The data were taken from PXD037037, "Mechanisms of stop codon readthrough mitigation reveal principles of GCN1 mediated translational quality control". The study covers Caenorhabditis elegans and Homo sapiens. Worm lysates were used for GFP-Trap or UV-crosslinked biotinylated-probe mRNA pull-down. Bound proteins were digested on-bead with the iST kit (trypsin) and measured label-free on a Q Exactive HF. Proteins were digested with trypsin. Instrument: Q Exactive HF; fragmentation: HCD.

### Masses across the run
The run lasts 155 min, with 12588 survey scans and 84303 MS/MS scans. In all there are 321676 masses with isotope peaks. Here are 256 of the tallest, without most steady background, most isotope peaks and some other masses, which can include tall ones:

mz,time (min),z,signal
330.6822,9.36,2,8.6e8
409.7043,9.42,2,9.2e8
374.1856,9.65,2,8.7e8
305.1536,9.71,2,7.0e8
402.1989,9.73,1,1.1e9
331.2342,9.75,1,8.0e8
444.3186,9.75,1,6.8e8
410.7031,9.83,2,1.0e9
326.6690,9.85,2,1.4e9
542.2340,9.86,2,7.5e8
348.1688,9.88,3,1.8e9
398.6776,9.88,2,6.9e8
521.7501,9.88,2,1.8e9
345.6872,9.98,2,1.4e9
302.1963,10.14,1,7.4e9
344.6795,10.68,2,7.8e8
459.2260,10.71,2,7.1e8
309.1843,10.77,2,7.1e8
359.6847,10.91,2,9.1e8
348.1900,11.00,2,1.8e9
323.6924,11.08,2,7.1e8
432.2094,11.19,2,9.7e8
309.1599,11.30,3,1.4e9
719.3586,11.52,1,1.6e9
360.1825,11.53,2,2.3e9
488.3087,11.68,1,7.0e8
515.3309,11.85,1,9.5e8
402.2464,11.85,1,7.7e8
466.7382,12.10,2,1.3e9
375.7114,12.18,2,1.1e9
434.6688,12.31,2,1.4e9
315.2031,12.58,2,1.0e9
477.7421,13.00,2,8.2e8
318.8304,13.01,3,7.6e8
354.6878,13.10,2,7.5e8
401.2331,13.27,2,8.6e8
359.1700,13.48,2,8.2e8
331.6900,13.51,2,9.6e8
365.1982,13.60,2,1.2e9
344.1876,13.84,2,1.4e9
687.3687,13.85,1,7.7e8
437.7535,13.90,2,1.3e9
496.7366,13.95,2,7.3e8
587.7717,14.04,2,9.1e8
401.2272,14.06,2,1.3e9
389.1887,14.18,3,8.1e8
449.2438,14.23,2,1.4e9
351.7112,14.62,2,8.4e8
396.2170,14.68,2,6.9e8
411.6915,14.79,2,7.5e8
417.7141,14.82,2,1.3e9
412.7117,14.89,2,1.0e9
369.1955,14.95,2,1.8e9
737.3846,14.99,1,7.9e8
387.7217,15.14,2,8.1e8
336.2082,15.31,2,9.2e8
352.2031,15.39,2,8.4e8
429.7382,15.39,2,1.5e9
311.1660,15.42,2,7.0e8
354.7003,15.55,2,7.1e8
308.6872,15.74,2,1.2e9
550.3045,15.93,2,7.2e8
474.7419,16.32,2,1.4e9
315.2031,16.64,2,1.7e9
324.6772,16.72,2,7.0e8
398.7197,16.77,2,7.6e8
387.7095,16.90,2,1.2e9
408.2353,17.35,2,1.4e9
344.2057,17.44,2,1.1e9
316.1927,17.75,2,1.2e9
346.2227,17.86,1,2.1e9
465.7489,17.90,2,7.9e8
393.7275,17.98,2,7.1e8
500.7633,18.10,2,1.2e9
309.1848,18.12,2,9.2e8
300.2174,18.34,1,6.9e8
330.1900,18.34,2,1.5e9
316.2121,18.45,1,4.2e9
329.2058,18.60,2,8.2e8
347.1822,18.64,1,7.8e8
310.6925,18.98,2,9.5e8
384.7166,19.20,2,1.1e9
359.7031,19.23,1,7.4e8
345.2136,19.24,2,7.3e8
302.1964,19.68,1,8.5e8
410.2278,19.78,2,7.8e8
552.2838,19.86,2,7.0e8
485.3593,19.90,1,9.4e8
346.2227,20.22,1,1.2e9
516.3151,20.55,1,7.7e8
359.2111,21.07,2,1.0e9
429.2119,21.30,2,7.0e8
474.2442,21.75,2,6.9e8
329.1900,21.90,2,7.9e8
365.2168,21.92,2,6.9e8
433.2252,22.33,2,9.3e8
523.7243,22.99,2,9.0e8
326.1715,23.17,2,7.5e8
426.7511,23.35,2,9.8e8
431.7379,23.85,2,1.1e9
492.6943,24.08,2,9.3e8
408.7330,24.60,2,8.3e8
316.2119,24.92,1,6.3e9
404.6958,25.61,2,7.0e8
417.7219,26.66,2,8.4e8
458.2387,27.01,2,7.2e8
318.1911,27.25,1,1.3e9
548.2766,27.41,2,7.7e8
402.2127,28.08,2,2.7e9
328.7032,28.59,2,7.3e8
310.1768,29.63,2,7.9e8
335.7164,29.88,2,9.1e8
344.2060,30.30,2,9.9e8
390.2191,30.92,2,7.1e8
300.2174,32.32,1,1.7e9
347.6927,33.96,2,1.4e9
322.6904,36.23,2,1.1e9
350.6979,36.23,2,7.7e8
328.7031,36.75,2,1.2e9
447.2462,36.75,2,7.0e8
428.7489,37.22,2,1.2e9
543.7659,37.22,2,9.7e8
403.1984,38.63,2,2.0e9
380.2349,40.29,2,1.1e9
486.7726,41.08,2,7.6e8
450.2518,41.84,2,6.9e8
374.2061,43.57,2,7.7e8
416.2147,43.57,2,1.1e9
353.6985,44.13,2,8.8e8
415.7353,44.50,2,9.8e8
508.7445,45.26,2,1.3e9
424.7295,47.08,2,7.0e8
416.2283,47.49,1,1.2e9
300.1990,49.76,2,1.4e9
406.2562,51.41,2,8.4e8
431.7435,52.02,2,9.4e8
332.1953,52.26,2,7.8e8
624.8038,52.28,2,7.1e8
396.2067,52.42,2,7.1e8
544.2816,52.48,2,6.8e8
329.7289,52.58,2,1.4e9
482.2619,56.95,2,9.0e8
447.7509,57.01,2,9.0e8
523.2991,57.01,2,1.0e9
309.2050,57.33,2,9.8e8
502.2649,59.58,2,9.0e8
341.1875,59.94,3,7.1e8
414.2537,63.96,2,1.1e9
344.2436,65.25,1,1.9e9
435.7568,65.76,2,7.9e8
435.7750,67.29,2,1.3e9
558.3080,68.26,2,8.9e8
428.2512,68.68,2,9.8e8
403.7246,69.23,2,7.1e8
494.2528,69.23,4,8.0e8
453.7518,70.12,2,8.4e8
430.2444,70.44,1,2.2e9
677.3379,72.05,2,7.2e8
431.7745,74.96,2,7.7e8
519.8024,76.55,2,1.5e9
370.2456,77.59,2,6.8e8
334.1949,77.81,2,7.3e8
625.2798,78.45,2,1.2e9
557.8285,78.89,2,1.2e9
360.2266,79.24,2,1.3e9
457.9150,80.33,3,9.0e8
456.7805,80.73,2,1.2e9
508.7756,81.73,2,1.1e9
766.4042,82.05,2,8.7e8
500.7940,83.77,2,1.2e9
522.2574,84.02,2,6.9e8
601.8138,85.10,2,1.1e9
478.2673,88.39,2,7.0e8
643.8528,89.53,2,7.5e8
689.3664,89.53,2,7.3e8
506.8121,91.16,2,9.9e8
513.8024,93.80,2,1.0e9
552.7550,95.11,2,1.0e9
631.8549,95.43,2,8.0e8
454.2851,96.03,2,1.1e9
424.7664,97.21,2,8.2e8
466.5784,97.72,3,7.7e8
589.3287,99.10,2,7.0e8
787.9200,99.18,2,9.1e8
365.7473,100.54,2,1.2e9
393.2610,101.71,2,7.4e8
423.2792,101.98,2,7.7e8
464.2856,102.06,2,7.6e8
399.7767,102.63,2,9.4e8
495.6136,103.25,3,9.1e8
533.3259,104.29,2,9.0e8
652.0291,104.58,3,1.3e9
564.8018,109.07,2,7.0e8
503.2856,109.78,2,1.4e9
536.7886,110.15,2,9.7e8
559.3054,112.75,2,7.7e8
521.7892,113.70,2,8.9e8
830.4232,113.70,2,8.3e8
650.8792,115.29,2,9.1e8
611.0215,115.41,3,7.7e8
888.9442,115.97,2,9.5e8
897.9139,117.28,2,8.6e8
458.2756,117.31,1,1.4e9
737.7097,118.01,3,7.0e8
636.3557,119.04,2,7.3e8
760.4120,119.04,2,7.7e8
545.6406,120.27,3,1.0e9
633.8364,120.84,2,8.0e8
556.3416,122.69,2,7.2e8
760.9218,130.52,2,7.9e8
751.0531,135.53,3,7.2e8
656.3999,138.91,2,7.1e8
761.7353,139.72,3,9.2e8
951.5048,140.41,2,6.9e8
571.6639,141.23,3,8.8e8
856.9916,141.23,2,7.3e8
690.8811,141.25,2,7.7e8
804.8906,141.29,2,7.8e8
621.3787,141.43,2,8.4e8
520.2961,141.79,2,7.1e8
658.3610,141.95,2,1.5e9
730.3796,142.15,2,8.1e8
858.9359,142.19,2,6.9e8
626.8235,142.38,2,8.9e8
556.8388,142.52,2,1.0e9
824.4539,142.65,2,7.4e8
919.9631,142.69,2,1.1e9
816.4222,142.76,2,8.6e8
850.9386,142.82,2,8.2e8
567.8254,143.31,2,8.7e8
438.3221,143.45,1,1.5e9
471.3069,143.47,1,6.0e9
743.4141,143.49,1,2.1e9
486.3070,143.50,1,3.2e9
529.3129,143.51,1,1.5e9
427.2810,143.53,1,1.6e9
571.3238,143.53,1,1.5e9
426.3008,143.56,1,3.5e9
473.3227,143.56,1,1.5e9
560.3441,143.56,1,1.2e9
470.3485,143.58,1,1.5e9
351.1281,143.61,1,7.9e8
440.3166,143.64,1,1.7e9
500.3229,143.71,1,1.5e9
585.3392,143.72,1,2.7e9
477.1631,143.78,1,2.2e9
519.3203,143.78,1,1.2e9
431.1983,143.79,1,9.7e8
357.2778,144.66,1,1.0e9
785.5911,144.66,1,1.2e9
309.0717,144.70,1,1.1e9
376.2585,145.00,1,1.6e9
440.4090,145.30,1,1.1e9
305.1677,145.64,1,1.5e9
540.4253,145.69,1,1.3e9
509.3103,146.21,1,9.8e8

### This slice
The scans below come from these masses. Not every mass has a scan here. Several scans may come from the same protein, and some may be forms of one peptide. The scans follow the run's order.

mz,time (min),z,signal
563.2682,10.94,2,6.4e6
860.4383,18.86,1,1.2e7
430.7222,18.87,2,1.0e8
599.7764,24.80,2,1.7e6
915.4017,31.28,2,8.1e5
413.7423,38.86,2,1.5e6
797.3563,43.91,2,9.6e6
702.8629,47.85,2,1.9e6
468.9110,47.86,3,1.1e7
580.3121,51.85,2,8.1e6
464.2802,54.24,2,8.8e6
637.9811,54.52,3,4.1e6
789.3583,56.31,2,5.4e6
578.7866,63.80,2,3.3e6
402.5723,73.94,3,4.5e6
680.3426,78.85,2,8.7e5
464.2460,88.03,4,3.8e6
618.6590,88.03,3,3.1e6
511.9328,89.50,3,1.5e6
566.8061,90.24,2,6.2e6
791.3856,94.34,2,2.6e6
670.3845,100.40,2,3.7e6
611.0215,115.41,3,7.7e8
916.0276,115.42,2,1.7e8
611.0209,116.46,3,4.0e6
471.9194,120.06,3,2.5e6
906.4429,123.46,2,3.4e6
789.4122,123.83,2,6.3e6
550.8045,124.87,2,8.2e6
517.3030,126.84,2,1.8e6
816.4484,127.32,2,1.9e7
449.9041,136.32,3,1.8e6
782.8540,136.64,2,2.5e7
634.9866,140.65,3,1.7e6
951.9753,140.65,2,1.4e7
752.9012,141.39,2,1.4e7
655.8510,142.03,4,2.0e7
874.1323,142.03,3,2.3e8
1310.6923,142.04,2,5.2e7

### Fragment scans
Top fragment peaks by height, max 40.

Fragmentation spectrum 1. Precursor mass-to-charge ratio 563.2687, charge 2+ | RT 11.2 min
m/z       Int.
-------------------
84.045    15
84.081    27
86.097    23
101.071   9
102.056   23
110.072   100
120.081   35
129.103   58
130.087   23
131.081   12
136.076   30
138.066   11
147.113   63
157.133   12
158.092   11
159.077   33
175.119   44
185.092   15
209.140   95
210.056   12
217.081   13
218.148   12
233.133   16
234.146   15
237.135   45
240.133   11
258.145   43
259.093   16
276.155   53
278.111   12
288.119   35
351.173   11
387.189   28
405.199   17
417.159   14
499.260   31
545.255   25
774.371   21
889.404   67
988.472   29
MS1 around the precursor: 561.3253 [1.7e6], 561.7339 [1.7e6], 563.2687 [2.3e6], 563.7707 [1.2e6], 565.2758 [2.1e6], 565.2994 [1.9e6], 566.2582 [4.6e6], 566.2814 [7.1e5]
Sequences that fit:
1. HVDAAAEQER	0.90
From: CRIB domain-containing protein (wsp-1, Q8MQE6)
Ions assigned:
  175.119 y1
  774.371 y7
  889.404 y8
  988.472 y9
  237.135 b2
  158.092 y1-NH3
  209.140 a2
  84.045 imm E-H2O
  101.071 imm Q
  102.056 imm E
  110.072 imm H

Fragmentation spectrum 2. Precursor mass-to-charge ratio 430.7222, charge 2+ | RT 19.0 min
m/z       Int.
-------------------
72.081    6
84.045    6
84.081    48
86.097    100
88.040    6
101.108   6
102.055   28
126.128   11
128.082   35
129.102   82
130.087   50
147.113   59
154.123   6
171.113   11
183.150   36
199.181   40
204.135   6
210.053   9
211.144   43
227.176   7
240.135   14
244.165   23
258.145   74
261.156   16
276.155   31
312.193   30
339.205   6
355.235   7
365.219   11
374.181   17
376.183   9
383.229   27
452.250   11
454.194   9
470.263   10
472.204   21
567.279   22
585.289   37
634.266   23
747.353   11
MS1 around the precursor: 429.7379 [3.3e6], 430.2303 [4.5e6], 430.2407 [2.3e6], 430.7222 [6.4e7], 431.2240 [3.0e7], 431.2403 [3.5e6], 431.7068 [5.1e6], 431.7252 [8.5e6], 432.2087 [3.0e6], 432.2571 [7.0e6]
Sequences that fit:
1. LPTADSEK	0.98
From: Neurofilament heavy polypeptide-like (CELE_H39E23.3, Q564Q6)
Ions assigned:
  147.113 y1
  276.155 y2
  747.353 y7
  374.181 y7^2+
  211.144 b2
  312.193 b3
  383.229 b4
  585.289 b6
  129.102 y1-H2O
  130.087 y1-NH3
  258.145 y2-H2O
  365.219 b4-H2O
  567.279 b6-H2O
  183.150 a2
  355.235 a4
  472.204 PTADS internal
  84.045 imm E-H2O
  84.081 imm K-NH3
  86.097 imm L/I
  88.040 imm D
  101.108 imm K
  102.055 imm E

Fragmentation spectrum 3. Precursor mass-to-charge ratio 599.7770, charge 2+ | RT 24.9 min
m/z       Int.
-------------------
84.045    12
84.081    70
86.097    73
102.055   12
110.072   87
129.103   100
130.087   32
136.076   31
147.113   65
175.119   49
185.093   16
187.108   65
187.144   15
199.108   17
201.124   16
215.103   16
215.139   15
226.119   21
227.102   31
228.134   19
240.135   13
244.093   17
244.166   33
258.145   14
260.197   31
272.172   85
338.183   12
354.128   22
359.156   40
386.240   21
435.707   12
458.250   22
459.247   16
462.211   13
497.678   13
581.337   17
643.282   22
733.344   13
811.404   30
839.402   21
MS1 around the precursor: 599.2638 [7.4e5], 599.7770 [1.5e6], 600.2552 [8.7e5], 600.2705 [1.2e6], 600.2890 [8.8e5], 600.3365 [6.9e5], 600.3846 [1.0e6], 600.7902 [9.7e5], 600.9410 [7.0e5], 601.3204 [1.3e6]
Sequences that fit:
1. KYEDC(+57.02)AGDLK	0.60
2. other	0.40
From: Domain of unknown function DX domain-containing protein (CELE_T10E9.4, O01600), if the peptide is right
Ions assigned:
  147.113 y1
  260.197 y2
  129.103 y1-H2O
  130.087 y1-NH3
  84.045 imm E-H2O
  84.081 imm K-NH3
  86.097 imm L/I
  102.055 imm E
  136.076 imm Y

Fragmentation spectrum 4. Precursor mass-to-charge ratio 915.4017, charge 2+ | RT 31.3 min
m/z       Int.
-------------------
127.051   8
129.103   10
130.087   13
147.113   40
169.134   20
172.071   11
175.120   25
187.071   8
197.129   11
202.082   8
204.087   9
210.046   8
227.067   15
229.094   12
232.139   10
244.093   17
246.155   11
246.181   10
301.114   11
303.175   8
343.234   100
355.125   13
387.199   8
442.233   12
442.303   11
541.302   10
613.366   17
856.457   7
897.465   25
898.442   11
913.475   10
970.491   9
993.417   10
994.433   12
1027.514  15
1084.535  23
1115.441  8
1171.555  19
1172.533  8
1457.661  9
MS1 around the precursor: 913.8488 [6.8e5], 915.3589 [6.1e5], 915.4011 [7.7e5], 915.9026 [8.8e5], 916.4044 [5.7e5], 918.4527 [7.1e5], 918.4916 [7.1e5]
Sequences that fit: unassigned

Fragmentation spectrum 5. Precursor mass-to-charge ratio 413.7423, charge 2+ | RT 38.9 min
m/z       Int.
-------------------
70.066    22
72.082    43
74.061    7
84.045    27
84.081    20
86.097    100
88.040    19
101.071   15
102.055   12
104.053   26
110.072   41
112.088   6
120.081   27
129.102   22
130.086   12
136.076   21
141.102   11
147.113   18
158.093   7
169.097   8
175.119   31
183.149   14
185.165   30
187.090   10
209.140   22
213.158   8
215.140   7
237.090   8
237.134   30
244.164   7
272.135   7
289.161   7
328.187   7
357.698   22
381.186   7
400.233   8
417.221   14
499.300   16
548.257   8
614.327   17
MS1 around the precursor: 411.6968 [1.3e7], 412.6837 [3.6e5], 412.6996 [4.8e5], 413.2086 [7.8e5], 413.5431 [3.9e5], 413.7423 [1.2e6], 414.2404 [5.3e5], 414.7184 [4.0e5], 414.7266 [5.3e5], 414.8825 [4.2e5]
Sequences that fit: unknown

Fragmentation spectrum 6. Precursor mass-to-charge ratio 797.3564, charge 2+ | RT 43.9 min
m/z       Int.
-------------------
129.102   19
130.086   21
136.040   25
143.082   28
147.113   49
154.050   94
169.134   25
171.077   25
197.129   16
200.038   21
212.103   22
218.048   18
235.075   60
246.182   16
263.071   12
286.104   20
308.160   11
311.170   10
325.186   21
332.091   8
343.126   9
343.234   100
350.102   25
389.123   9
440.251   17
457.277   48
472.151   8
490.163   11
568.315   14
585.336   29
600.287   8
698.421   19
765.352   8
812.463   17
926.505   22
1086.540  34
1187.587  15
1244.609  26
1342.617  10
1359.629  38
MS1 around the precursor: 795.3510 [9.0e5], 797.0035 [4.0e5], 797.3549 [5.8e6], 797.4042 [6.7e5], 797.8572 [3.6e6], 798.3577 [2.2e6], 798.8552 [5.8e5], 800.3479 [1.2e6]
Sequences that fit:
1. SM(+15.99)DGTC(+57.02)NNLQNPVK	0.99
From: Peroxidase skpo-1 (skpo-1, Q20616)
Ions assigned:
  147.113 y1
  246.182 y2
  343.234 y3
  457.277 y4
  585.336 y5
  698.421 y6
  812.463 y7
  926.505 y8
  1086.540 y9
  1187.587 y10
  1244.609 y11
  1359.629 y12
  235.075 b2
  350.102 b3
  129.102 y1-H2O
  130.086 y1-NH3
  440.251 y4-NH3
  568.315 y5-NH3
  1342.617 y12-NH3
  171.077 b2-CH4SO
  286.104 b3-CH4SO
  332.091 b3-H2O
  343.126 b4-CH4SO
  490.163 b5-H2O
  765.352 precursor-CH4SO^2+
  169.134 PV-CO internal
  197.129 PV internal
  212.103 NP internal
  263.071 M(+15.99)D internal
  311.170 NPV internal
  389.123 C(+57.02)NN internal

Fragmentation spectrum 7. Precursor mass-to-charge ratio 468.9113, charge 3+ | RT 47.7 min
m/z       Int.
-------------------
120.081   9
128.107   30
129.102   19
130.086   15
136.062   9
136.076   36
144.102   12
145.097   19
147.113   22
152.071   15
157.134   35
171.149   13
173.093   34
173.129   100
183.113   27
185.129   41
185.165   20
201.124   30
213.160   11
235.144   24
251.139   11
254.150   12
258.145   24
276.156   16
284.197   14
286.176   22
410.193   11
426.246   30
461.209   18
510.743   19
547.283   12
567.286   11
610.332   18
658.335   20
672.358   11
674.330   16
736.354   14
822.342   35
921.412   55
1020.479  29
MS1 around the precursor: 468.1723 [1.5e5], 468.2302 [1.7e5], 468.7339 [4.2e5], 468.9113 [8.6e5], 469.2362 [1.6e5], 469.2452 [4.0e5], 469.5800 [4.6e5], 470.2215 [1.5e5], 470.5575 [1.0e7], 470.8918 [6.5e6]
Sequences that fit:
1. VTALVVC(+57.02)DRDEK	0.99
From: Uterine Lumin Expressed/locailized (ule-3, Q18947)
Ions assigned:
  147.113 y1
  276.156 y2
  547.283 y4
  822.342 y6
  921.412 y7
  461.209 y7^2+
  1020.479 y8
  510.743 y8^2+
  567.286 y9^2+
  201.124 b2
  129.102 y1-H2O
  130.086 y1-NH3
  258.145 y2-H2O
  183.113 b2-H2O
  254.150 b3-H2O
  173.129 a2
  145.097 TA-CO internal
  157.134 AL-CO internal
  173.093 TA internal
  185.129 AL internal
  185.165 LV-CO internal
  213.160 LV internal
  284.197 ALV internal
  286.176 TAL internal

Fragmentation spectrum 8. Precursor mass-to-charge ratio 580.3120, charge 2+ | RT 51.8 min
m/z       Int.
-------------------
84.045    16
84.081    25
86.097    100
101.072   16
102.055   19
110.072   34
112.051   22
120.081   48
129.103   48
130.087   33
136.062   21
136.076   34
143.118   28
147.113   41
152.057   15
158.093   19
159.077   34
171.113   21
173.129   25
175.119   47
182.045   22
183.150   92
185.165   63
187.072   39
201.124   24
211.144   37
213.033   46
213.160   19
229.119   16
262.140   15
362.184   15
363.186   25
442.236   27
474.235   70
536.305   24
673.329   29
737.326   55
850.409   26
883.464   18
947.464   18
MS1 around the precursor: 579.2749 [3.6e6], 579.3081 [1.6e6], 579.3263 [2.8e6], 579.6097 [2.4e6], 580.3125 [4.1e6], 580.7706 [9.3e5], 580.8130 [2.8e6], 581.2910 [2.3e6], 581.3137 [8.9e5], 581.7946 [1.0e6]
Sequences that fit:
1. VLPLGNTNM(+15.99)GK	0.90
From: Probable actin-related protein 2/3 complex subunit 3 (arx-5, Q9XWV3)
Ions assigned:
  147.113 y1
  737.326 y7
  850.409 y8
  947.464 y9
  474.235 y9^2+
  213.160 b2
  129.103 y1-H2O
  130.087 y1-NH3
  673.329 y7-CH4SO
  883.464 y9-CH4SO
  442.236 y9-CH4SO^2+
  185.165 a2
  84.081 imm K-NH3
  86.097 imm L/I

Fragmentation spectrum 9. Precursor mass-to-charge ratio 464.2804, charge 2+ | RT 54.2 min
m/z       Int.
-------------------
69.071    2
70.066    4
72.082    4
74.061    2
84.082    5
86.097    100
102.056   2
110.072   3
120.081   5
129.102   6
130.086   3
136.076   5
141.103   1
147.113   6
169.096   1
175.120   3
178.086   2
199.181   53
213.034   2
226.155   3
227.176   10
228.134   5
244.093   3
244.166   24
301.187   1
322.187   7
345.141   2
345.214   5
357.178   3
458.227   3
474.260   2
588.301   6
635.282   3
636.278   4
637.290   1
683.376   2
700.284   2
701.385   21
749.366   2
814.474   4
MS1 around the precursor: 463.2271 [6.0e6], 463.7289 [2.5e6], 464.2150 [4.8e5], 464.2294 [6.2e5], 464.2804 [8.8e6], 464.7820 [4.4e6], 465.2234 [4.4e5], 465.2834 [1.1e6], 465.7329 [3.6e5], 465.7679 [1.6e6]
Sequences that fit:
1. IILNETPK	0.99
From: Chondroitin sulfate proteoglycan 4 (cpg-24, Q8WSN8)
Ions assigned:
  147.113 y1
  244.166 y2
  345.214 y3
  474.260 y4
  588.301 y5
  701.385 y6
  814.474 y7
  227.176 b2
  129.102 y1-H2O
  130.086 y1-NH3
  226.155 y2-H2O
  683.376 y6-H2O
  199.181 a2
  228.134 LN internal
  244.093 NE internal
  345.141 NET internal
  357.178 LNE internal
  458.227 LNET internal
  70.066 imm P
  74.061 imm T
  84.082 imm K-NH3
  86.097 imm L/I
  102.056 imm E

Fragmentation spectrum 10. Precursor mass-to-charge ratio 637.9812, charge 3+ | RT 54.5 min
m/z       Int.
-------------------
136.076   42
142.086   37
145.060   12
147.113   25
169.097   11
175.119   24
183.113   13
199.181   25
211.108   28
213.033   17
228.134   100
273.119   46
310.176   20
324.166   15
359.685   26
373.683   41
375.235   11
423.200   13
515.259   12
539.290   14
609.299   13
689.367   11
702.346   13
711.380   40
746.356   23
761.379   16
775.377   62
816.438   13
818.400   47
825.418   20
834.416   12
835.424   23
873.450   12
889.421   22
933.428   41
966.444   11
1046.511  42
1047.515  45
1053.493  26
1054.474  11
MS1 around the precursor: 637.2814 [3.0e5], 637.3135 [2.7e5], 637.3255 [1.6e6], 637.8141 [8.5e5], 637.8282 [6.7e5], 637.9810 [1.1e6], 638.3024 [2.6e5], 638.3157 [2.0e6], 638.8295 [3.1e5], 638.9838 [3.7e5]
Sequences that fit:
1. K(+58.01)HGVEHLSTYYTQYK	0.75
2. other	0.25
From: Large ribosomal subunit protein eL21 (rpl-21, P34334), if the peptide is right
Ions assigned:
  147.113 y1
  310.176 y2
  539.290 y4
  702.346 y5
  966.444 y7
  1053.493 y8
  324.166 b2
  609.299 b5
  746.356 b6
  373.683 b6^2+
  1047.515 b9
  211.108 y3-NH3^2+
  515.259 b9-H2O^2+
  423.200 HGVE internal
  136.076 imm Y

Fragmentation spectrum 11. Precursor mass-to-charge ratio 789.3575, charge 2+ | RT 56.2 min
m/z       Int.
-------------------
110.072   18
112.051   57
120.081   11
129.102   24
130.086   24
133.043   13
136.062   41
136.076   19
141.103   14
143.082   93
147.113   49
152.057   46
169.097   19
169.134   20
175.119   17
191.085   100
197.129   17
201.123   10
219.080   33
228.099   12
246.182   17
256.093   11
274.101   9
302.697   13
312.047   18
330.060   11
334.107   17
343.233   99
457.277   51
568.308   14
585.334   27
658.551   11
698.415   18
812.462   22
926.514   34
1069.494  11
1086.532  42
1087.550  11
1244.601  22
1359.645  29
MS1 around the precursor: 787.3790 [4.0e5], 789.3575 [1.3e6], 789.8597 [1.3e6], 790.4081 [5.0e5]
Compared with scan 6, the neutral mass is about 16.00 Da lighter. The peaks in common include scan 6's y4, y5, y6, y7, y8, y9, y11 and y12. Shifted by that mass: scan 6's b2 to 219.080, b3 to 334.107.
Sequences that fit:
1. SMDGTC(+57.02)NNLQNPVK	0.99
From: Peroxidase skpo-1 (skpo-1, Q20616)
Ions assigned:
  147.113 y1
  246.182 y2
  343.233 y3
  457.277 y4
  585.334 y5
  698.415 y6
  812.462 y7
  926.514 y8
  1086.532 y9
  1244.601 y11
  1359.645 y12
  219.080 b2
  334.107 b3
  129.102 y1-H2O
  130.086 y1-NH3
  568.308 y5-NH3
  1069.494 y9-NH3
  191.085 a2
  169.134 PV-CO internal
  197.129 PV internal
  133.043 imm C(cam)

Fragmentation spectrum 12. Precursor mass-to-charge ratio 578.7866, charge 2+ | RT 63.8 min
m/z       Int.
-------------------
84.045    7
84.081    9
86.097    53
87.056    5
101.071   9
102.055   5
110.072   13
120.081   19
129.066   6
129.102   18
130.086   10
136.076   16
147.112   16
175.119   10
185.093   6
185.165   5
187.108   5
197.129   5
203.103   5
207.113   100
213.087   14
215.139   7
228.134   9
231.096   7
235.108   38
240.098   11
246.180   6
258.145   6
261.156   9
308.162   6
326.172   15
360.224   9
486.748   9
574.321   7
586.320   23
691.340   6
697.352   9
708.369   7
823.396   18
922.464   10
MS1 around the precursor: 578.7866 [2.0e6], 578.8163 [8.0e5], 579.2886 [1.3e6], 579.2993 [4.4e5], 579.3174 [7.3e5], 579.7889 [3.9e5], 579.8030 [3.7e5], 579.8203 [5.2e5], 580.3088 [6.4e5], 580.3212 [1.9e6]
Sequences that fit:
1. SFVDQGYNVK	0.99
From: Translation initiation factor eIF2B subunit delta (eif-2bdelta, G5EFF9)
Ions assigned:
  147.112 y1
  246.180 y2
  360.224 y3
  708.369 y6
  823.396 y7
  922.464 y8
  235.108 b2
  129.102 y1-H2O
  130.086 y1-NH3
  691.340 y6-NH3
  207.113 a2
  84.045 imm Q-NH3
  84.081 imm K-NH3
  87.056 imm N
  101.071 imm Q
  120.081 imm F
  136.076 imm Y

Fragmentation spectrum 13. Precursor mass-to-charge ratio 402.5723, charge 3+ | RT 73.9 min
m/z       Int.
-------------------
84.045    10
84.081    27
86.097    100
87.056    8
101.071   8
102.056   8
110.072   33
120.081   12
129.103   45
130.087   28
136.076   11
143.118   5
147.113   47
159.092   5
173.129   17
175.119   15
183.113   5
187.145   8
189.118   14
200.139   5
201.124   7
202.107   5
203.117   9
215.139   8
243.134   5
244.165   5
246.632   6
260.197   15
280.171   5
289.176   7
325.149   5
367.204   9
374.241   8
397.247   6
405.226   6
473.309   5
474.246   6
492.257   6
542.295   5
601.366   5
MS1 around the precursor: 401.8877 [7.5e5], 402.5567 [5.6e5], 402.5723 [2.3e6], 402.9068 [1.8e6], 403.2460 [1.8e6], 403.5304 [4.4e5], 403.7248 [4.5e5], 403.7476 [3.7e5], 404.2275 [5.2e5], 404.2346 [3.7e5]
Sequences that fit:
1. PGIHSIQVNLK	0.99
From: P-type Cu(+) transporter (cua-1, G5EE14)
Ions assigned:
  147.113 y1
  260.197 y2
  374.241 y3
  473.309 y4
  601.366 y5
  405.226 b4
  203.117 b4^2+
  492.257 b5
  246.632 b5^2+
  367.204 b7^2+
  129.103 y1-H2O
  130.087 y1-NH3
  474.246 b5-H2O
  173.129 SI-CO internal
  183.113 SI-H2O internal
  201.124 SI internal
  84.045 imm Q-NH3
  84.081 imm K-NH3
  86.097 imm L/I
  87.056 imm N
  101.071 imm Q
  110.072 imm H

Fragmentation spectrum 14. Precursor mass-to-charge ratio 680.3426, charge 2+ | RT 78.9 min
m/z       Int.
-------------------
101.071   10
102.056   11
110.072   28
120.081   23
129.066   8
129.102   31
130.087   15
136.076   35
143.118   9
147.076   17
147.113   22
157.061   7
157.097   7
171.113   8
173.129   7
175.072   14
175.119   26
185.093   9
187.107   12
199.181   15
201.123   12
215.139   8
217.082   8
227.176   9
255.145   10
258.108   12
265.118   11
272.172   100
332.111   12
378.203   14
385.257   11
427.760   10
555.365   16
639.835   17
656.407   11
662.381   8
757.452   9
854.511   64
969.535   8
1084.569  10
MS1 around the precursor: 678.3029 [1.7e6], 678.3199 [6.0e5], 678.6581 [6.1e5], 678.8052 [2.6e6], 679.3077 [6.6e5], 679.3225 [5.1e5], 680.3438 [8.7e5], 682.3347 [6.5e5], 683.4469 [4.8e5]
Sequences that fit:
1. SSTDDPTTGIIPR	0.99
From: Kinesin-like protein (bmk-1, G5ECF4)
Ions assigned:
  175.119 y1
  272.172 y2
  385.257 y3
  555.365 y5
  656.407 y6
  757.452 y7
  854.511 y8
  427.760 y8^2+
  969.535 y9
  1084.569 y10
  175.072 b2
  255.145 y2-NH3
  157.061 b2-H2O
  258.108 b3-H2O
  147.076 a2
  143.118 GI-CO internal
  171.113 GI internal
  199.181 II-CO internal
  217.082 TD internal
  227.176 II internal
  332.111 TDD internal

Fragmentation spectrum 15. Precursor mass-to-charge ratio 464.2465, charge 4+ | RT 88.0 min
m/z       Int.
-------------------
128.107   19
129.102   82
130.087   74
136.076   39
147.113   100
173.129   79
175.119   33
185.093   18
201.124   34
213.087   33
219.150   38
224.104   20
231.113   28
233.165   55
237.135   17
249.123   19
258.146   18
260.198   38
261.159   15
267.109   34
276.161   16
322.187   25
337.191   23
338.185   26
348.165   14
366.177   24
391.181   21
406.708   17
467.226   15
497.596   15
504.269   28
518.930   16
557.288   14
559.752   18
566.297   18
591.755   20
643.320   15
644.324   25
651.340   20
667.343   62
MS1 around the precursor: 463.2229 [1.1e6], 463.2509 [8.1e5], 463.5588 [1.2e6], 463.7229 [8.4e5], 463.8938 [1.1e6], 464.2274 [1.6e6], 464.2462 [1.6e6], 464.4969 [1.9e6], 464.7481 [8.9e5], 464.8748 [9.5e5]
Sequences that fit:
1. VTVHEVFQADHM(+15.99)AILK	0.90
From: PhosphoLipase A2 Group (plag-15, Q21515)
Ions assigned:
  147.113 y1
  260.198 y2
  518.930 y13^3+
  201.124 b2
  566.297 b5
  129.102 y1-H2O
  130.087 y1-NH3
  173.129 a2
  338.185 TVH internal
  348.165 VHE-H2O internal
  366.177 VHE internal
  467.226 TVHE internal

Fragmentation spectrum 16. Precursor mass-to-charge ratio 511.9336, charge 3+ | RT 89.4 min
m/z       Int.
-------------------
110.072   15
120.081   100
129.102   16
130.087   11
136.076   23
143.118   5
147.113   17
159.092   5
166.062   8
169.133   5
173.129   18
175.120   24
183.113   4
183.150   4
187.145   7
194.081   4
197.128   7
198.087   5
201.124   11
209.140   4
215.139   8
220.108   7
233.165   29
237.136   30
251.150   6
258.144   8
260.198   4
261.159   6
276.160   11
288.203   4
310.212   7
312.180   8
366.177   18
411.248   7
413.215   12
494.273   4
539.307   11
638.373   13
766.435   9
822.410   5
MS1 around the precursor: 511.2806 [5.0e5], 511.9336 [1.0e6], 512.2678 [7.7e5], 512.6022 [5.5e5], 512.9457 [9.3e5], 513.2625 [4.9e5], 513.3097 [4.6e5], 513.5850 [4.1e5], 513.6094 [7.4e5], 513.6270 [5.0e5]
Sequences that fit:
1. FLESGSFQVQVHR	0.99
From: P-type Cu(+) transporter (cua-1, G5EE14)
Ions assigned:
  175.120 y1
  312.180 y2
  411.248 y3
  539.307 y4
  638.373 y5
  766.435 y6
  261.159 b2
  233.165 a2
  209.140 VH-CO internal
  237.136 VH internal
  110.072 imm H
  120.081 imm F

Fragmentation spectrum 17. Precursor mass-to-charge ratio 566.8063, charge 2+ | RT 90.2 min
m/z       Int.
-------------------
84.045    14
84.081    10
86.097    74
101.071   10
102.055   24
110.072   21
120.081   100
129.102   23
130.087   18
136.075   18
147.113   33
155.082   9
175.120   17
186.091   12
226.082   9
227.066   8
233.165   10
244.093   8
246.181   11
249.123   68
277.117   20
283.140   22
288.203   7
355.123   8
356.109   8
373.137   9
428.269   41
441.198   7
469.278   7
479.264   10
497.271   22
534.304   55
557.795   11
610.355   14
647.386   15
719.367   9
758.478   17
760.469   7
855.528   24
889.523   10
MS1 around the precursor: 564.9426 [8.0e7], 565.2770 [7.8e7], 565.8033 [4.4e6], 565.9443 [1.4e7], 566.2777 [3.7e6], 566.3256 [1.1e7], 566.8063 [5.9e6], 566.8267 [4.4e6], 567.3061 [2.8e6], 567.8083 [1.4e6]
Sequences that fit:
1. QDEIIPVYR	0.99
From: Golgi resident protein GCP60 (CELE_Y41E3.7, A0A078BQL1)
Ions assigned:
  175.120 y1
  534.304 y4
  647.386 y5
  760.469 y6
  889.523 y7
  244.093 b2
  373.137 b3
  226.082 b2-H2O
  227.066 b2-NH3
  355.123 b3-H2O
  356.109 b3-NH3
  101.071 a1
  557.795 precursor-H2O^2+
  84.045 imm E-H2O
  86.097 imm L/I
  102.055 imm E
  136.075 imm Y

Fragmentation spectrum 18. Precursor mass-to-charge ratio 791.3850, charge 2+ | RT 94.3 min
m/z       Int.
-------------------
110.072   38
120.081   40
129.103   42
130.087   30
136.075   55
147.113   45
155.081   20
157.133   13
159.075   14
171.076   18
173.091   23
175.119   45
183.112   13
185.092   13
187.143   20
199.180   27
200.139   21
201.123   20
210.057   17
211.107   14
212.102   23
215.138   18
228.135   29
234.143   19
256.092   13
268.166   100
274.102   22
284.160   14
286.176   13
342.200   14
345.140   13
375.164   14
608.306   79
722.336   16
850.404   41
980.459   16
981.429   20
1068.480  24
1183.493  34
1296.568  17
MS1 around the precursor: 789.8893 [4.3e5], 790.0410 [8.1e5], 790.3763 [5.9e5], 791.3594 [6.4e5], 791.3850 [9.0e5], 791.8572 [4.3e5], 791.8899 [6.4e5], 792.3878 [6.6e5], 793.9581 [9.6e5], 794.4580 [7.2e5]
Sequences that fit:
1. ATLLDSMGANPNYSK	0.99
From: P-type Cu(+) transporter (cua-1, G5EE14)
Ions assigned:
  147.113 y1
  234.143 y2
  608.306 y5
  722.336 y6
  850.404 y8
  981.429 y9
  1068.480 y10
  1183.493 y11
  1296.568 y12
  173.091 b2
  286.176 b3
  129.103 y1-H2O
  130.087 y1-NH3
  155.081 b2-H2O
  268.166 b3-H2O
  187.143 TL-CO internal
  212.102 NP internal
  215.138 TL internal
  342.200 LLD internal
  375.164 PNY internal
  136.075 imm Y

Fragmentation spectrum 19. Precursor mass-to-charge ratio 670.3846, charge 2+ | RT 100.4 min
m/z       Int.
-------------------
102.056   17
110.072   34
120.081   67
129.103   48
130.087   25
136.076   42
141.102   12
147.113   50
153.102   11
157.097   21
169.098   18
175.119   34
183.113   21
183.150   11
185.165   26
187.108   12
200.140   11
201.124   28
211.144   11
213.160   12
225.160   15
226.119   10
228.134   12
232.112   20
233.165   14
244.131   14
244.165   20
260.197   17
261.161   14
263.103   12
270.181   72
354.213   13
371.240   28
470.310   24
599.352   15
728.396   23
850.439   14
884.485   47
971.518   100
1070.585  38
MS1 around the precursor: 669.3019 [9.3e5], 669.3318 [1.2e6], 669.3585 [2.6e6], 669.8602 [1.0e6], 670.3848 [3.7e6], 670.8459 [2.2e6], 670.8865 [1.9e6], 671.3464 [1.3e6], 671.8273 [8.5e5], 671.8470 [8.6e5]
Sequences that fit:
1. GVIVSGVEEVPVR	0.99
From: Kinesin-like protein (bmk-1, G5ECF4)
Ions assigned:
  175.119 y1
  371.240 y3
  470.310 y4
  599.352 y5
  728.396 y6
  884.485 y8
  971.518 y9
  1070.585 y10
  157.097 b2
  270.181 b3
  354.213 y3-NH3
  129.103 a2
  169.098 VS-H2O internal
  185.165 VI-CO internal
  187.108 VS internal
  213.160 VI internal
  226.119 VSG-H2O internal
  244.131 VSG internal
  102.056 imm E

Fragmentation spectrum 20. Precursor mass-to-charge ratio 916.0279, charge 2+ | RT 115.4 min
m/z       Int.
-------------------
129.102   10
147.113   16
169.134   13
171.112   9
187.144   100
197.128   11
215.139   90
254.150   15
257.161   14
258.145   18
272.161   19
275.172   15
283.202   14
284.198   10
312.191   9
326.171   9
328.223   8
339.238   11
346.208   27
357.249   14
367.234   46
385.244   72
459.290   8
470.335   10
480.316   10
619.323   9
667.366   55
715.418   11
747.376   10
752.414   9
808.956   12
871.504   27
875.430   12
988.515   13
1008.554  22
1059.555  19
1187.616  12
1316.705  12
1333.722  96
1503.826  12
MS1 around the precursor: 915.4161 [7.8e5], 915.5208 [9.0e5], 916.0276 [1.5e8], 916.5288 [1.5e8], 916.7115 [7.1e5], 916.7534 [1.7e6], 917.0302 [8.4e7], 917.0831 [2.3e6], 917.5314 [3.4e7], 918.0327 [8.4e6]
Sequences that fit:
1. TIIGLPVEHGVQQLAQK	0.99
From: Uterine Lumin Expressed/locailized (ule-3, Q18947)
Ions assigned:
  147.113 y1
  275.172 y2
  346.208 y3
  459.290 y4
  871.504 y8
  1008.554 y9
  1333.722 y12
  667.366 y12^2+
  1503.826 y14
  752.414 y14^2+
  808.956 y15^2+
  215.139 b2
  328.223 b3
  385.244 b4
  129.102 y1-H2O
  257.161 y2-H2O
  258.145 y2-NH3
  1316.705 y12-NH3
  197.128 b2-H2O
  367.234 b4-H2O
  480.316 b5-H2O
  187.144 a2
  357.249 a4
  171.112 IG internal
  284.198 IIG internal
  326.171 PVE internal
  619.323 PVEHGV internal

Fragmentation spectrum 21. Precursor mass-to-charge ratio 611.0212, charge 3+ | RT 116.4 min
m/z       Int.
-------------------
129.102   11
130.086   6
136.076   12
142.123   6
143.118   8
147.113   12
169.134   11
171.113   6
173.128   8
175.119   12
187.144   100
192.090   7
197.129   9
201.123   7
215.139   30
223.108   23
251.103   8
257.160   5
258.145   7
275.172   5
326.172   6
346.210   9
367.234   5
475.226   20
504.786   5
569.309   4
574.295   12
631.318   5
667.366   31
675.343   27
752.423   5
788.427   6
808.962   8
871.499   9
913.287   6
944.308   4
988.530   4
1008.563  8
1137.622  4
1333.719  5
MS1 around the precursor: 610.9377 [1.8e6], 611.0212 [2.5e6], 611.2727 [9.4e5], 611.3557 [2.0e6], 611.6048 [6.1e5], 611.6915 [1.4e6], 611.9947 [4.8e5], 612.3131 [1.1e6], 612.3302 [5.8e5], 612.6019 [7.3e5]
Same neutral mass as scan 20, at another charge. Recurring here: that scan's y2, y3, y8, y9, y12, y12^2+, y14^2+ and y15^2+.
Sequences that fit:
1. TIIGLPVEHGVQQLAQK	0.99
From: Uterine Lumin Expressed/locailized (ule-3, Q18947)
Ions assigned:
  147.113 y1
  275.172 y2
  346.210 y3
  871.499 y8
  1008.563 y9
  504.786 y9^2+
  1137.622 y10
  569.309 y10^2+
  1333.719 y12
  667.366 y12^2+
  752.423 y14^2+
  808.962 y15^2+
  215.139 b2
  129.102 y1-H2O
  130.086 y1-NH3
  257.160 y2-H2O
  258.145 y2-NH3
  197.129 b2-H2O
  367.234 b4-H2O
  187.144 a2
  143.118 IG-CO internal
  171.113 IG internal
  326.172 PVE internal

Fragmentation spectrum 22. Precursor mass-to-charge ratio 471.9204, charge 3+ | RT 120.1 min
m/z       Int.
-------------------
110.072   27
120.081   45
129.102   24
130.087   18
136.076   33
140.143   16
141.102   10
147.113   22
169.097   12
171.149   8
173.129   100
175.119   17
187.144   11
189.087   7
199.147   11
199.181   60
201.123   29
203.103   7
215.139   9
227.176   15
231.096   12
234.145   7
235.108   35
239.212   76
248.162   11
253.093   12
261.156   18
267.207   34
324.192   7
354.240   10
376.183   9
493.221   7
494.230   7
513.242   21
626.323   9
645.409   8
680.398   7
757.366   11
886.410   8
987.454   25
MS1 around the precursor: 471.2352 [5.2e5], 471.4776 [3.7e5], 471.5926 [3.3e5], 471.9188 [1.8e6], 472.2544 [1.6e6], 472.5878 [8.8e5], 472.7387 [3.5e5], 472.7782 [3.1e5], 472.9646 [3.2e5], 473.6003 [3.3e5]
Sequences that fit:
1. LLSITEMLHDNK	0.99
From: NAD-dependent protein deacetylase sir-2.1 (sir-2.1, Q21921)
Ions assigned:
  147.113 y1
  261.156 y2
  376.183 y3
  513.242 y4
  626.323 y5
  757.366 y6
  886.410 y7
  987.454 y8
  494.230 y8^2+
  227.176 b2
  129.102 y1-H2O
  130.087 y1-NH3
  199.181 a2
  110.072 imm H

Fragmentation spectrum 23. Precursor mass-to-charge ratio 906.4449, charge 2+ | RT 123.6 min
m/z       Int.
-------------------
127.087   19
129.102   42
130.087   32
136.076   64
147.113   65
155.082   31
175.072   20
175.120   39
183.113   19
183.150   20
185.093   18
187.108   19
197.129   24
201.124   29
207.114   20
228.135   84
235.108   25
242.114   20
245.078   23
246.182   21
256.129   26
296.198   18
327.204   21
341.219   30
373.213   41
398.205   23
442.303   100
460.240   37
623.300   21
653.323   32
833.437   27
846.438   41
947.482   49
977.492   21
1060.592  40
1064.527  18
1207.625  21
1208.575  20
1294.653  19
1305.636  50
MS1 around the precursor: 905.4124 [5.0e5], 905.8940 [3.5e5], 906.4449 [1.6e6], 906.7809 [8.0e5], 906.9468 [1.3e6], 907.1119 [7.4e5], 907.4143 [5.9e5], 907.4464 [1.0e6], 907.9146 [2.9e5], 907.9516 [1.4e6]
Sequences that fit:
1. SSVDESFITGESMPVVK	0.99
From: P-type Cu(+) transporter (cua-1, G5EE14)
Ions assigned:
  147.113 y1
  246.182 y2
  442.303 y4
  846.438 y8
  947.482 y9
  1060.592 y10
  1207.625 y11
  1294.653 y12
  175.072 b2
  129.102 y1-H2O
  130.087 y1-NH3
  256.129 b3-H2O
  296.198 PVV internal

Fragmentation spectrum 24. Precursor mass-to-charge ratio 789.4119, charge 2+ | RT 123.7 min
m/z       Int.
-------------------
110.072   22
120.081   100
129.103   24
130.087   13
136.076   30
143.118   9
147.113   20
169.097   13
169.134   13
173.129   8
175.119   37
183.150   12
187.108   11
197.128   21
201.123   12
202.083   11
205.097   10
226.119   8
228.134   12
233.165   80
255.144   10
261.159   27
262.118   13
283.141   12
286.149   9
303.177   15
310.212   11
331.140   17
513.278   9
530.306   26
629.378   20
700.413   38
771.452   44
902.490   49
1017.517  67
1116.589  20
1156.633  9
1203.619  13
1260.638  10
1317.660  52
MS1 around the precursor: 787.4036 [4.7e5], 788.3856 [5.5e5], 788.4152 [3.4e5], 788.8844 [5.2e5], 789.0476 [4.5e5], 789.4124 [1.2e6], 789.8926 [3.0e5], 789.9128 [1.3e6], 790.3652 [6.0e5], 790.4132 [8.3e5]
Sequences that fit:
1. LFGGSVDMAAVNIQR	0.99
From: Peroxidase skpo-1 (skpo-1, Q20616)
Ions assigned:
  175.119 y1
  303.177 y2
  530.306 y4
  629.378 y5
  700.413 y6
  771.452 y7
  902.490 y8
  1017.517 y9
  1116.589 y10
  1203.619 y11
  1260.638 y12
  1317.660 y13
  261.159 b2
  286.149 y2-NH3
  513.278 y4-NH3
  233.165 a2
  169.097 SV-H2O internal
  187.108 SV internal
  202.083 GGS internal
  205.097 FG internal
  228.134 NI internal
  262.118 FGG internal
  120.081 imm F

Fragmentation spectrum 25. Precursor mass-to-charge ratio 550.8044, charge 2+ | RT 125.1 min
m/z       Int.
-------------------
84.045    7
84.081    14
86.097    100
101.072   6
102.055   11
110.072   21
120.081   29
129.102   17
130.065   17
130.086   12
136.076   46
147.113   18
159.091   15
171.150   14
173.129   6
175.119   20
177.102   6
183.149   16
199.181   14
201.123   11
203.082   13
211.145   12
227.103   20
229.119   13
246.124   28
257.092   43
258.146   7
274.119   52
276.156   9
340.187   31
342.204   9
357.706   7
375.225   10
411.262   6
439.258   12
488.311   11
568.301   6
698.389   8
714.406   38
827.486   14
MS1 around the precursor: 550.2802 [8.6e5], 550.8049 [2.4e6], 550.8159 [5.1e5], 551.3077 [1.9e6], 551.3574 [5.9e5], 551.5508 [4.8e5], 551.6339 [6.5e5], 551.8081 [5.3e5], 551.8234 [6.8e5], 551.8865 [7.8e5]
Sequences that fit: unknown

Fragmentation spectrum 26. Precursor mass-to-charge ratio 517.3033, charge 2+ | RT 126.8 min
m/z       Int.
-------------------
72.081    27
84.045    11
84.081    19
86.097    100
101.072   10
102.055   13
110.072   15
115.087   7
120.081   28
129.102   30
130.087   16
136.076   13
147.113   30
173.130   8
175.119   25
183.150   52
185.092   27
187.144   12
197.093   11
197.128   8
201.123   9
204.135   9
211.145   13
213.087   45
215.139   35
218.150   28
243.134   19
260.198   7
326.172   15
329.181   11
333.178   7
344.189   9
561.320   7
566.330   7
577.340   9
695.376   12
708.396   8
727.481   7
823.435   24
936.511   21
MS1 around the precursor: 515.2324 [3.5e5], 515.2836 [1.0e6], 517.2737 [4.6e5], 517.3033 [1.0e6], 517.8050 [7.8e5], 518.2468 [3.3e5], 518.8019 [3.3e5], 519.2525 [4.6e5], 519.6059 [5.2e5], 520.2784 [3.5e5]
Sequences that fit:
1. LETIVAM(+15.99)LK	0.99
From: Chondroitin sulfate proteoglycan 4 (cpg-24, Q8WSN8)
Ions assigned:
  147.113 y1
  260.198 y2
  577.340 y5
  243.134 b2
  129.102 y1-H2O
  130.087 y1-NH3
  326.172 b3-H2O
  215.139 a2
  72.081 imm V
  84.045 imm E-H2O
  84.081 imm K-NH3
  86.097 imm L/I
  102.055 imm E

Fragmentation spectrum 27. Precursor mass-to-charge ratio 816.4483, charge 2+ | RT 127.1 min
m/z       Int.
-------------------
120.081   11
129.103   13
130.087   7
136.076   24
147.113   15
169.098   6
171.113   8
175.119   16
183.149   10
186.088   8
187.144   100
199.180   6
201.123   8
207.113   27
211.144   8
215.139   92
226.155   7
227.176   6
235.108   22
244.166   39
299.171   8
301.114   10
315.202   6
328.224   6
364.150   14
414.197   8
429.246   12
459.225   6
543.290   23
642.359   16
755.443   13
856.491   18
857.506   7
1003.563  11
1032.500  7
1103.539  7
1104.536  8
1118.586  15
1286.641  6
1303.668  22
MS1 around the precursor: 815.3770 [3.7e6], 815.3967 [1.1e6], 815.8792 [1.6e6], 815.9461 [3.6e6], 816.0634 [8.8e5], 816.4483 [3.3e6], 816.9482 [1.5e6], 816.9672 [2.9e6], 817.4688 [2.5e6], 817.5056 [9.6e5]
Sequences that fit: unidentified
Seems to contain ions of: TLIGQDFTLVNGGAPK (2+, m/z 815.95): y1 147.113, b2 215.139, y2 244.166, y3 315.202, b3 328.224, y5 429.246, y6 543.290, y7 642.359, y8 755.443, y9 856.491, y10 1003.563, y11 1118.586, y13 1303.668

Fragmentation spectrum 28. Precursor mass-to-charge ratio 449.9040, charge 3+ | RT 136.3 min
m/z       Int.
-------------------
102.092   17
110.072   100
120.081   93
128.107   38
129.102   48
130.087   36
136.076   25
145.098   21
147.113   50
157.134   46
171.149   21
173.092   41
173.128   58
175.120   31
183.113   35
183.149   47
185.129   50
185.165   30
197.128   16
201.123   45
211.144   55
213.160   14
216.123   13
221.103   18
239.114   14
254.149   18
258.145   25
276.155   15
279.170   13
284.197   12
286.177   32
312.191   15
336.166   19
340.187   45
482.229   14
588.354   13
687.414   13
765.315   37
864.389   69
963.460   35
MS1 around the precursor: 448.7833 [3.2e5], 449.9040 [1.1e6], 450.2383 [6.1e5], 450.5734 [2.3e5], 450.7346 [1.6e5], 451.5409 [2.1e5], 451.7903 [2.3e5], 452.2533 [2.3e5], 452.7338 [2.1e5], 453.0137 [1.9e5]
Relative to scan 7, the neutral mass is about 57.02 Da lighter. Shared peaks include that scan's b2, y1 and y2. Shifted by that mass, divided by the ion's charge: scan 7's y6 to 765.315, y7 to 864.389, y8 to 963.460, y8^2+ to 482.229.
Sequences that fit:
1. VTALVVCDRDEK	0.99
From: Uterine Lumin Expressed/locailized (ule-3, Q18947)
Ions assigned:
  147.113 y1
  276.155 y2
  765.315 y6
  864.389 y7
  963.460 y8
  482.229 y8^2+
  201.123 b2
  129.102 y1-H2O
  130.087 y1-NH3
  258.145 y2-H2O
  183.113 b2-H2O
  254.149 b3-H2O
  173.128 a2
  284.197 ALV internal
  286.177 TAL internal

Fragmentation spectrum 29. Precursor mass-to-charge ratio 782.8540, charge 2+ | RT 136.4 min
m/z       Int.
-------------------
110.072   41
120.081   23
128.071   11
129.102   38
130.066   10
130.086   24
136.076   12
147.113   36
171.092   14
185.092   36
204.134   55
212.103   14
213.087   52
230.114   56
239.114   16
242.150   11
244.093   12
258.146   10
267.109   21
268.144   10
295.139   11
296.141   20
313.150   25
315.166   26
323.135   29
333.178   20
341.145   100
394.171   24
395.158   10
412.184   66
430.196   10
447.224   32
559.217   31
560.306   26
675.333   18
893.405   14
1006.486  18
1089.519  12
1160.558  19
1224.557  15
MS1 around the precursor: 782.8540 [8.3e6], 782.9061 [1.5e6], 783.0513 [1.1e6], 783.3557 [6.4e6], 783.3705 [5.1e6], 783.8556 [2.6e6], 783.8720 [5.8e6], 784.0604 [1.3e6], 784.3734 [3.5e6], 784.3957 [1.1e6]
Sequences that fit: none found

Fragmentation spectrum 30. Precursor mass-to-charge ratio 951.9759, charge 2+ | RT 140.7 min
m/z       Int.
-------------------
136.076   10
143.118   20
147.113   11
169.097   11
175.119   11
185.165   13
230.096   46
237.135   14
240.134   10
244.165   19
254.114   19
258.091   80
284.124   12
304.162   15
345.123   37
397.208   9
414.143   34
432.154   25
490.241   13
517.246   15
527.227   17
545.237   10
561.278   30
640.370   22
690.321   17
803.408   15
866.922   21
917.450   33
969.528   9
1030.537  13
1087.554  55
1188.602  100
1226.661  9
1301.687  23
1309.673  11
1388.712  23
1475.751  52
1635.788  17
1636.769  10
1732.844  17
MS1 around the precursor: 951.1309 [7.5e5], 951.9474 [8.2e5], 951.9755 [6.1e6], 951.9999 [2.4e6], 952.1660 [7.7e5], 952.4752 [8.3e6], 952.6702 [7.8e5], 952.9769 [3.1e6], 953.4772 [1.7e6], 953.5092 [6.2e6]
Sequences that fit:
1. AVPC(+57.02)SSITGLNLEAWRE	0.99
From: Peroxidase skpo-1 (skpo-1, Q20616)
Ions assigned:
  304.162 y2
  490.241 y3
  561.278 y4
  690.321 y5
  803.408 y6
  917.450 y7
  1030.537 y8
  1087.554 y9
  1188.602 y10
  1301.687 y11
  1388.712 y12
  1475.751 y13
  1635.788 y14
  1732.844 y15
  866.922 y15^2+
  143.118 a2
  230.096 PC(+57.02)-CO internal
  258.091 PC(+57.02) internal
  345.123 PC(+57.02)S internal
  432.154 PC(+57.02)SS internal
  545.237 PC(+57.02)SSI internal

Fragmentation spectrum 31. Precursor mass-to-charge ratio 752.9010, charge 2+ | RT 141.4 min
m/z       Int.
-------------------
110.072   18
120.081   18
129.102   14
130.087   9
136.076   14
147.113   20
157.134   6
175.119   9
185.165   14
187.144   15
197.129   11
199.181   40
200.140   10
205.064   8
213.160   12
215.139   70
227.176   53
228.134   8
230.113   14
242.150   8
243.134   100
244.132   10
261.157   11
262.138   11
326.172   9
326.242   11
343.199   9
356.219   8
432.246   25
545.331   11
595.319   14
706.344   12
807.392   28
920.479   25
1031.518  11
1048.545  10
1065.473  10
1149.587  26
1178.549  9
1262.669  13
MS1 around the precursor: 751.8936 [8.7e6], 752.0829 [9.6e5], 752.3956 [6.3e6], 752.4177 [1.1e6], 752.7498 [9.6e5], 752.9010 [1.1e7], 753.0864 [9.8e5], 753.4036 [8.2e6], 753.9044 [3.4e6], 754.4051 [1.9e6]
Sequences that fit: no peptide assigned

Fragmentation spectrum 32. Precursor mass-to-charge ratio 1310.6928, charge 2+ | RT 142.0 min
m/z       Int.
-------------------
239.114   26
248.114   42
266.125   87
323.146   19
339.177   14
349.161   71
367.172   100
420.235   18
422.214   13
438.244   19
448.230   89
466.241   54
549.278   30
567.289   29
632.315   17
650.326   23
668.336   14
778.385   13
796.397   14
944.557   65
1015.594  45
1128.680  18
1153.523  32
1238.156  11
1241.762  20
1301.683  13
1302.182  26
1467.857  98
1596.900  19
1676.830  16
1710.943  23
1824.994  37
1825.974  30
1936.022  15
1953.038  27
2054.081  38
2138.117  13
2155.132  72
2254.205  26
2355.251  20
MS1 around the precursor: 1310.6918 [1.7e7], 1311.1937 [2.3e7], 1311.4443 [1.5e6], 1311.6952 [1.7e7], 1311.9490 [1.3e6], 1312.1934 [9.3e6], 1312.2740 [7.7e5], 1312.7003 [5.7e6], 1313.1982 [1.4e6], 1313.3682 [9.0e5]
Sequences that fit:
1. GAHTVTTQNNEPELLAPLRFEIVA	0.99
From: Large ribosomal subunit protein eL21 (rpl-21, P34334)
Ions assigned:
  944.557 y8
  1015.594 y9
  1128.680 y10
  1241.762 y11
  1467.857 y13
  1596.900 y14
  1710.943 y15
  1824.994 y16
  1953.038 y17
  2054.081 y18
  2155.132 y19
  2254.205 y20
  2355.251 y21
  266.125 b3
  367.172 b4
  466.241 b5
  567.289 b6
  668.336 b7
  796.397 b8
  1153.523 b11
  1676.830 b16
  1936.022 y17-NH3
  2138.117 y19-NH3
  1238.156 y22-NH3^2+
  248.114 b3-H2O
  349.161 b4-H2O
  448.230 b5-H2O
  549.278 b6-H2O
  650.326 b7-H2O
  778.385 b8-H2O
  339.177 a4
  438.244 a5
  1301.683 precursor-H2O^2+
  1302.182 precursor-NH3^2+
  239.114 HT internal

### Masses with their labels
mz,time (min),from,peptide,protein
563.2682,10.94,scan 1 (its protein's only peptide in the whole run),HVDAAAEQER,wsp-1 (rests on one peptide)
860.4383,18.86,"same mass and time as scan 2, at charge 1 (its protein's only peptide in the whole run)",LPTADSEK,Neurofilament heavy polypeptide-like (Q564Q6) (rests on one peptide)
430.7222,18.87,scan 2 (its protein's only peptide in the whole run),LPTADSEK,Neurofilament heavy polypeptide-like (Q564Q6) (rests on one peptide)
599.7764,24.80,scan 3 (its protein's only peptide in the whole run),KYEDC(+57.02)AGDLK (uncertain),"Domain of unknown function DX domain-containing protein (O01600), if the peptide is right (rests on one peptide)"
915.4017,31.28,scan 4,unknown,-
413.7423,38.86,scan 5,unknown,-
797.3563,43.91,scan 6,SM(+15.99)DGTC(+57.02)NNLQNPVK,skpo-1
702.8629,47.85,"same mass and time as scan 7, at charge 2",VTALVVC(+57.02)DRDEK,ule-3
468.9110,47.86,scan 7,VTALVVC(+57.02)DRDEK,ule-3
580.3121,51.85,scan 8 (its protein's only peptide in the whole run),VLPLGNTNM(+15.99)GK,arx-5 (rests on one peptide)
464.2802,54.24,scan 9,IILNETPK,cpg-24
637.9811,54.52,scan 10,K(+58.01)HGVEHLSTYYTQYK (uncertain),"rpl-21, if the peptide is right"
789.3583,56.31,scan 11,SMDGTC(+57.02)NNLQNPVK,skpo-1
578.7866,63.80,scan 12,SFVDQGYNVK,eif-2bdelta
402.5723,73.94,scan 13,PGIHSIQVNLK,cua-1
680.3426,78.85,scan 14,SSTDDPTTGIIPR,bmk-1
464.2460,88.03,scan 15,VTVHEVFQADHM(+15.99)AILK,plag-15
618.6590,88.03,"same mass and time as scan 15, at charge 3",VTVHEVFQADHM(+15.99)AILK,plag-15
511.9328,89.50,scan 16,FLESGSFQVQVHR,cua-1
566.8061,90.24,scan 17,QDEIIPVYR,Golgi resident protein GCP60 (A0A078BQL1)
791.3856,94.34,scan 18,ATLLDSMGANPNYSK,cua-1
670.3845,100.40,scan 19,GVIVSGVEEVPVR,bmk-1
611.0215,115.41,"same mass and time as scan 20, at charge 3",TIIGLPVEHGVQQLAQK,ule-3
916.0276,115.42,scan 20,TIIGLPVEHGVQQLAQK,ule-3
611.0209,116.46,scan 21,TIIGLPVEHGVQQLAQK,ule-3
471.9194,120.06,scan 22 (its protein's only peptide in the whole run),LLSITEMLHDNK,sir-2.1 (rests on one peptide)
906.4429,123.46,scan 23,SSVDESFITGESMPVVK,cua-1
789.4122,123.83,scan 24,LFGGSVDMAAVNIQR,skpo-1
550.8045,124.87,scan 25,unknown,-
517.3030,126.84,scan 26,LETIVAM(+15.99)LK,cpg-24
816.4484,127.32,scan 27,unknown,-
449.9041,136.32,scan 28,VTALVVCDRDEK,ule-3
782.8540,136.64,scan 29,unknown,-
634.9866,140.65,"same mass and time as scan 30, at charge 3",AVPC(+57.02)SSITGLNLEAWRE,skpo-1
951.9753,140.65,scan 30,AVPC(+57.02)SSITGLNLEAWRE,skpo-1
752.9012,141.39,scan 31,unknown,-
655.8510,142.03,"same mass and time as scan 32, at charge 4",GAHTVTTQNNEPELLAPLRFEIVA,rpl-21
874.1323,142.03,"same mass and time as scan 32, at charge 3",GAHTVTTQNNEPELLAPLRFEIVA,rpl-21
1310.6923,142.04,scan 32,GAHTVTTQNNEPELLAPLRFEIVA,rpl-21

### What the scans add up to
- Scans 6, 11, 24 and 30: 3 peptides of Peroxidase skpo-1 (skpo-1, Q20616). These scans cover residues 145-158, 490-504 and 639-655 of its 655 residues.
- Scans 7, 20, 21 and 28: 2 peptides of Uterine Lumin Expressed/locailized (ule-3, Q18947). These scans cover residues 93-104 and 175-191 of its 317 residues.
- Scans 9 and 26: 2 peptides of Chondroitin sulfate proteoglycan 4 (cpg-24, Q8WSN8). These scans cover residues 75-82 and 159-167 of its 201 residues.
- Scans 13, 16, 18 and 23: 4 peptides of P-type Cu(+) transporter (cua-1, G5EE14). These scans cover residues 73-83, 316-330, 615-631 and 1169-1181 of its 1238 residues.
- Scans 14 and 19: 2 peptides of Kinesin-like protein (bmk-1, G5ECF4). These scans cover residues 116-128 and 184-196 of its 963 residues.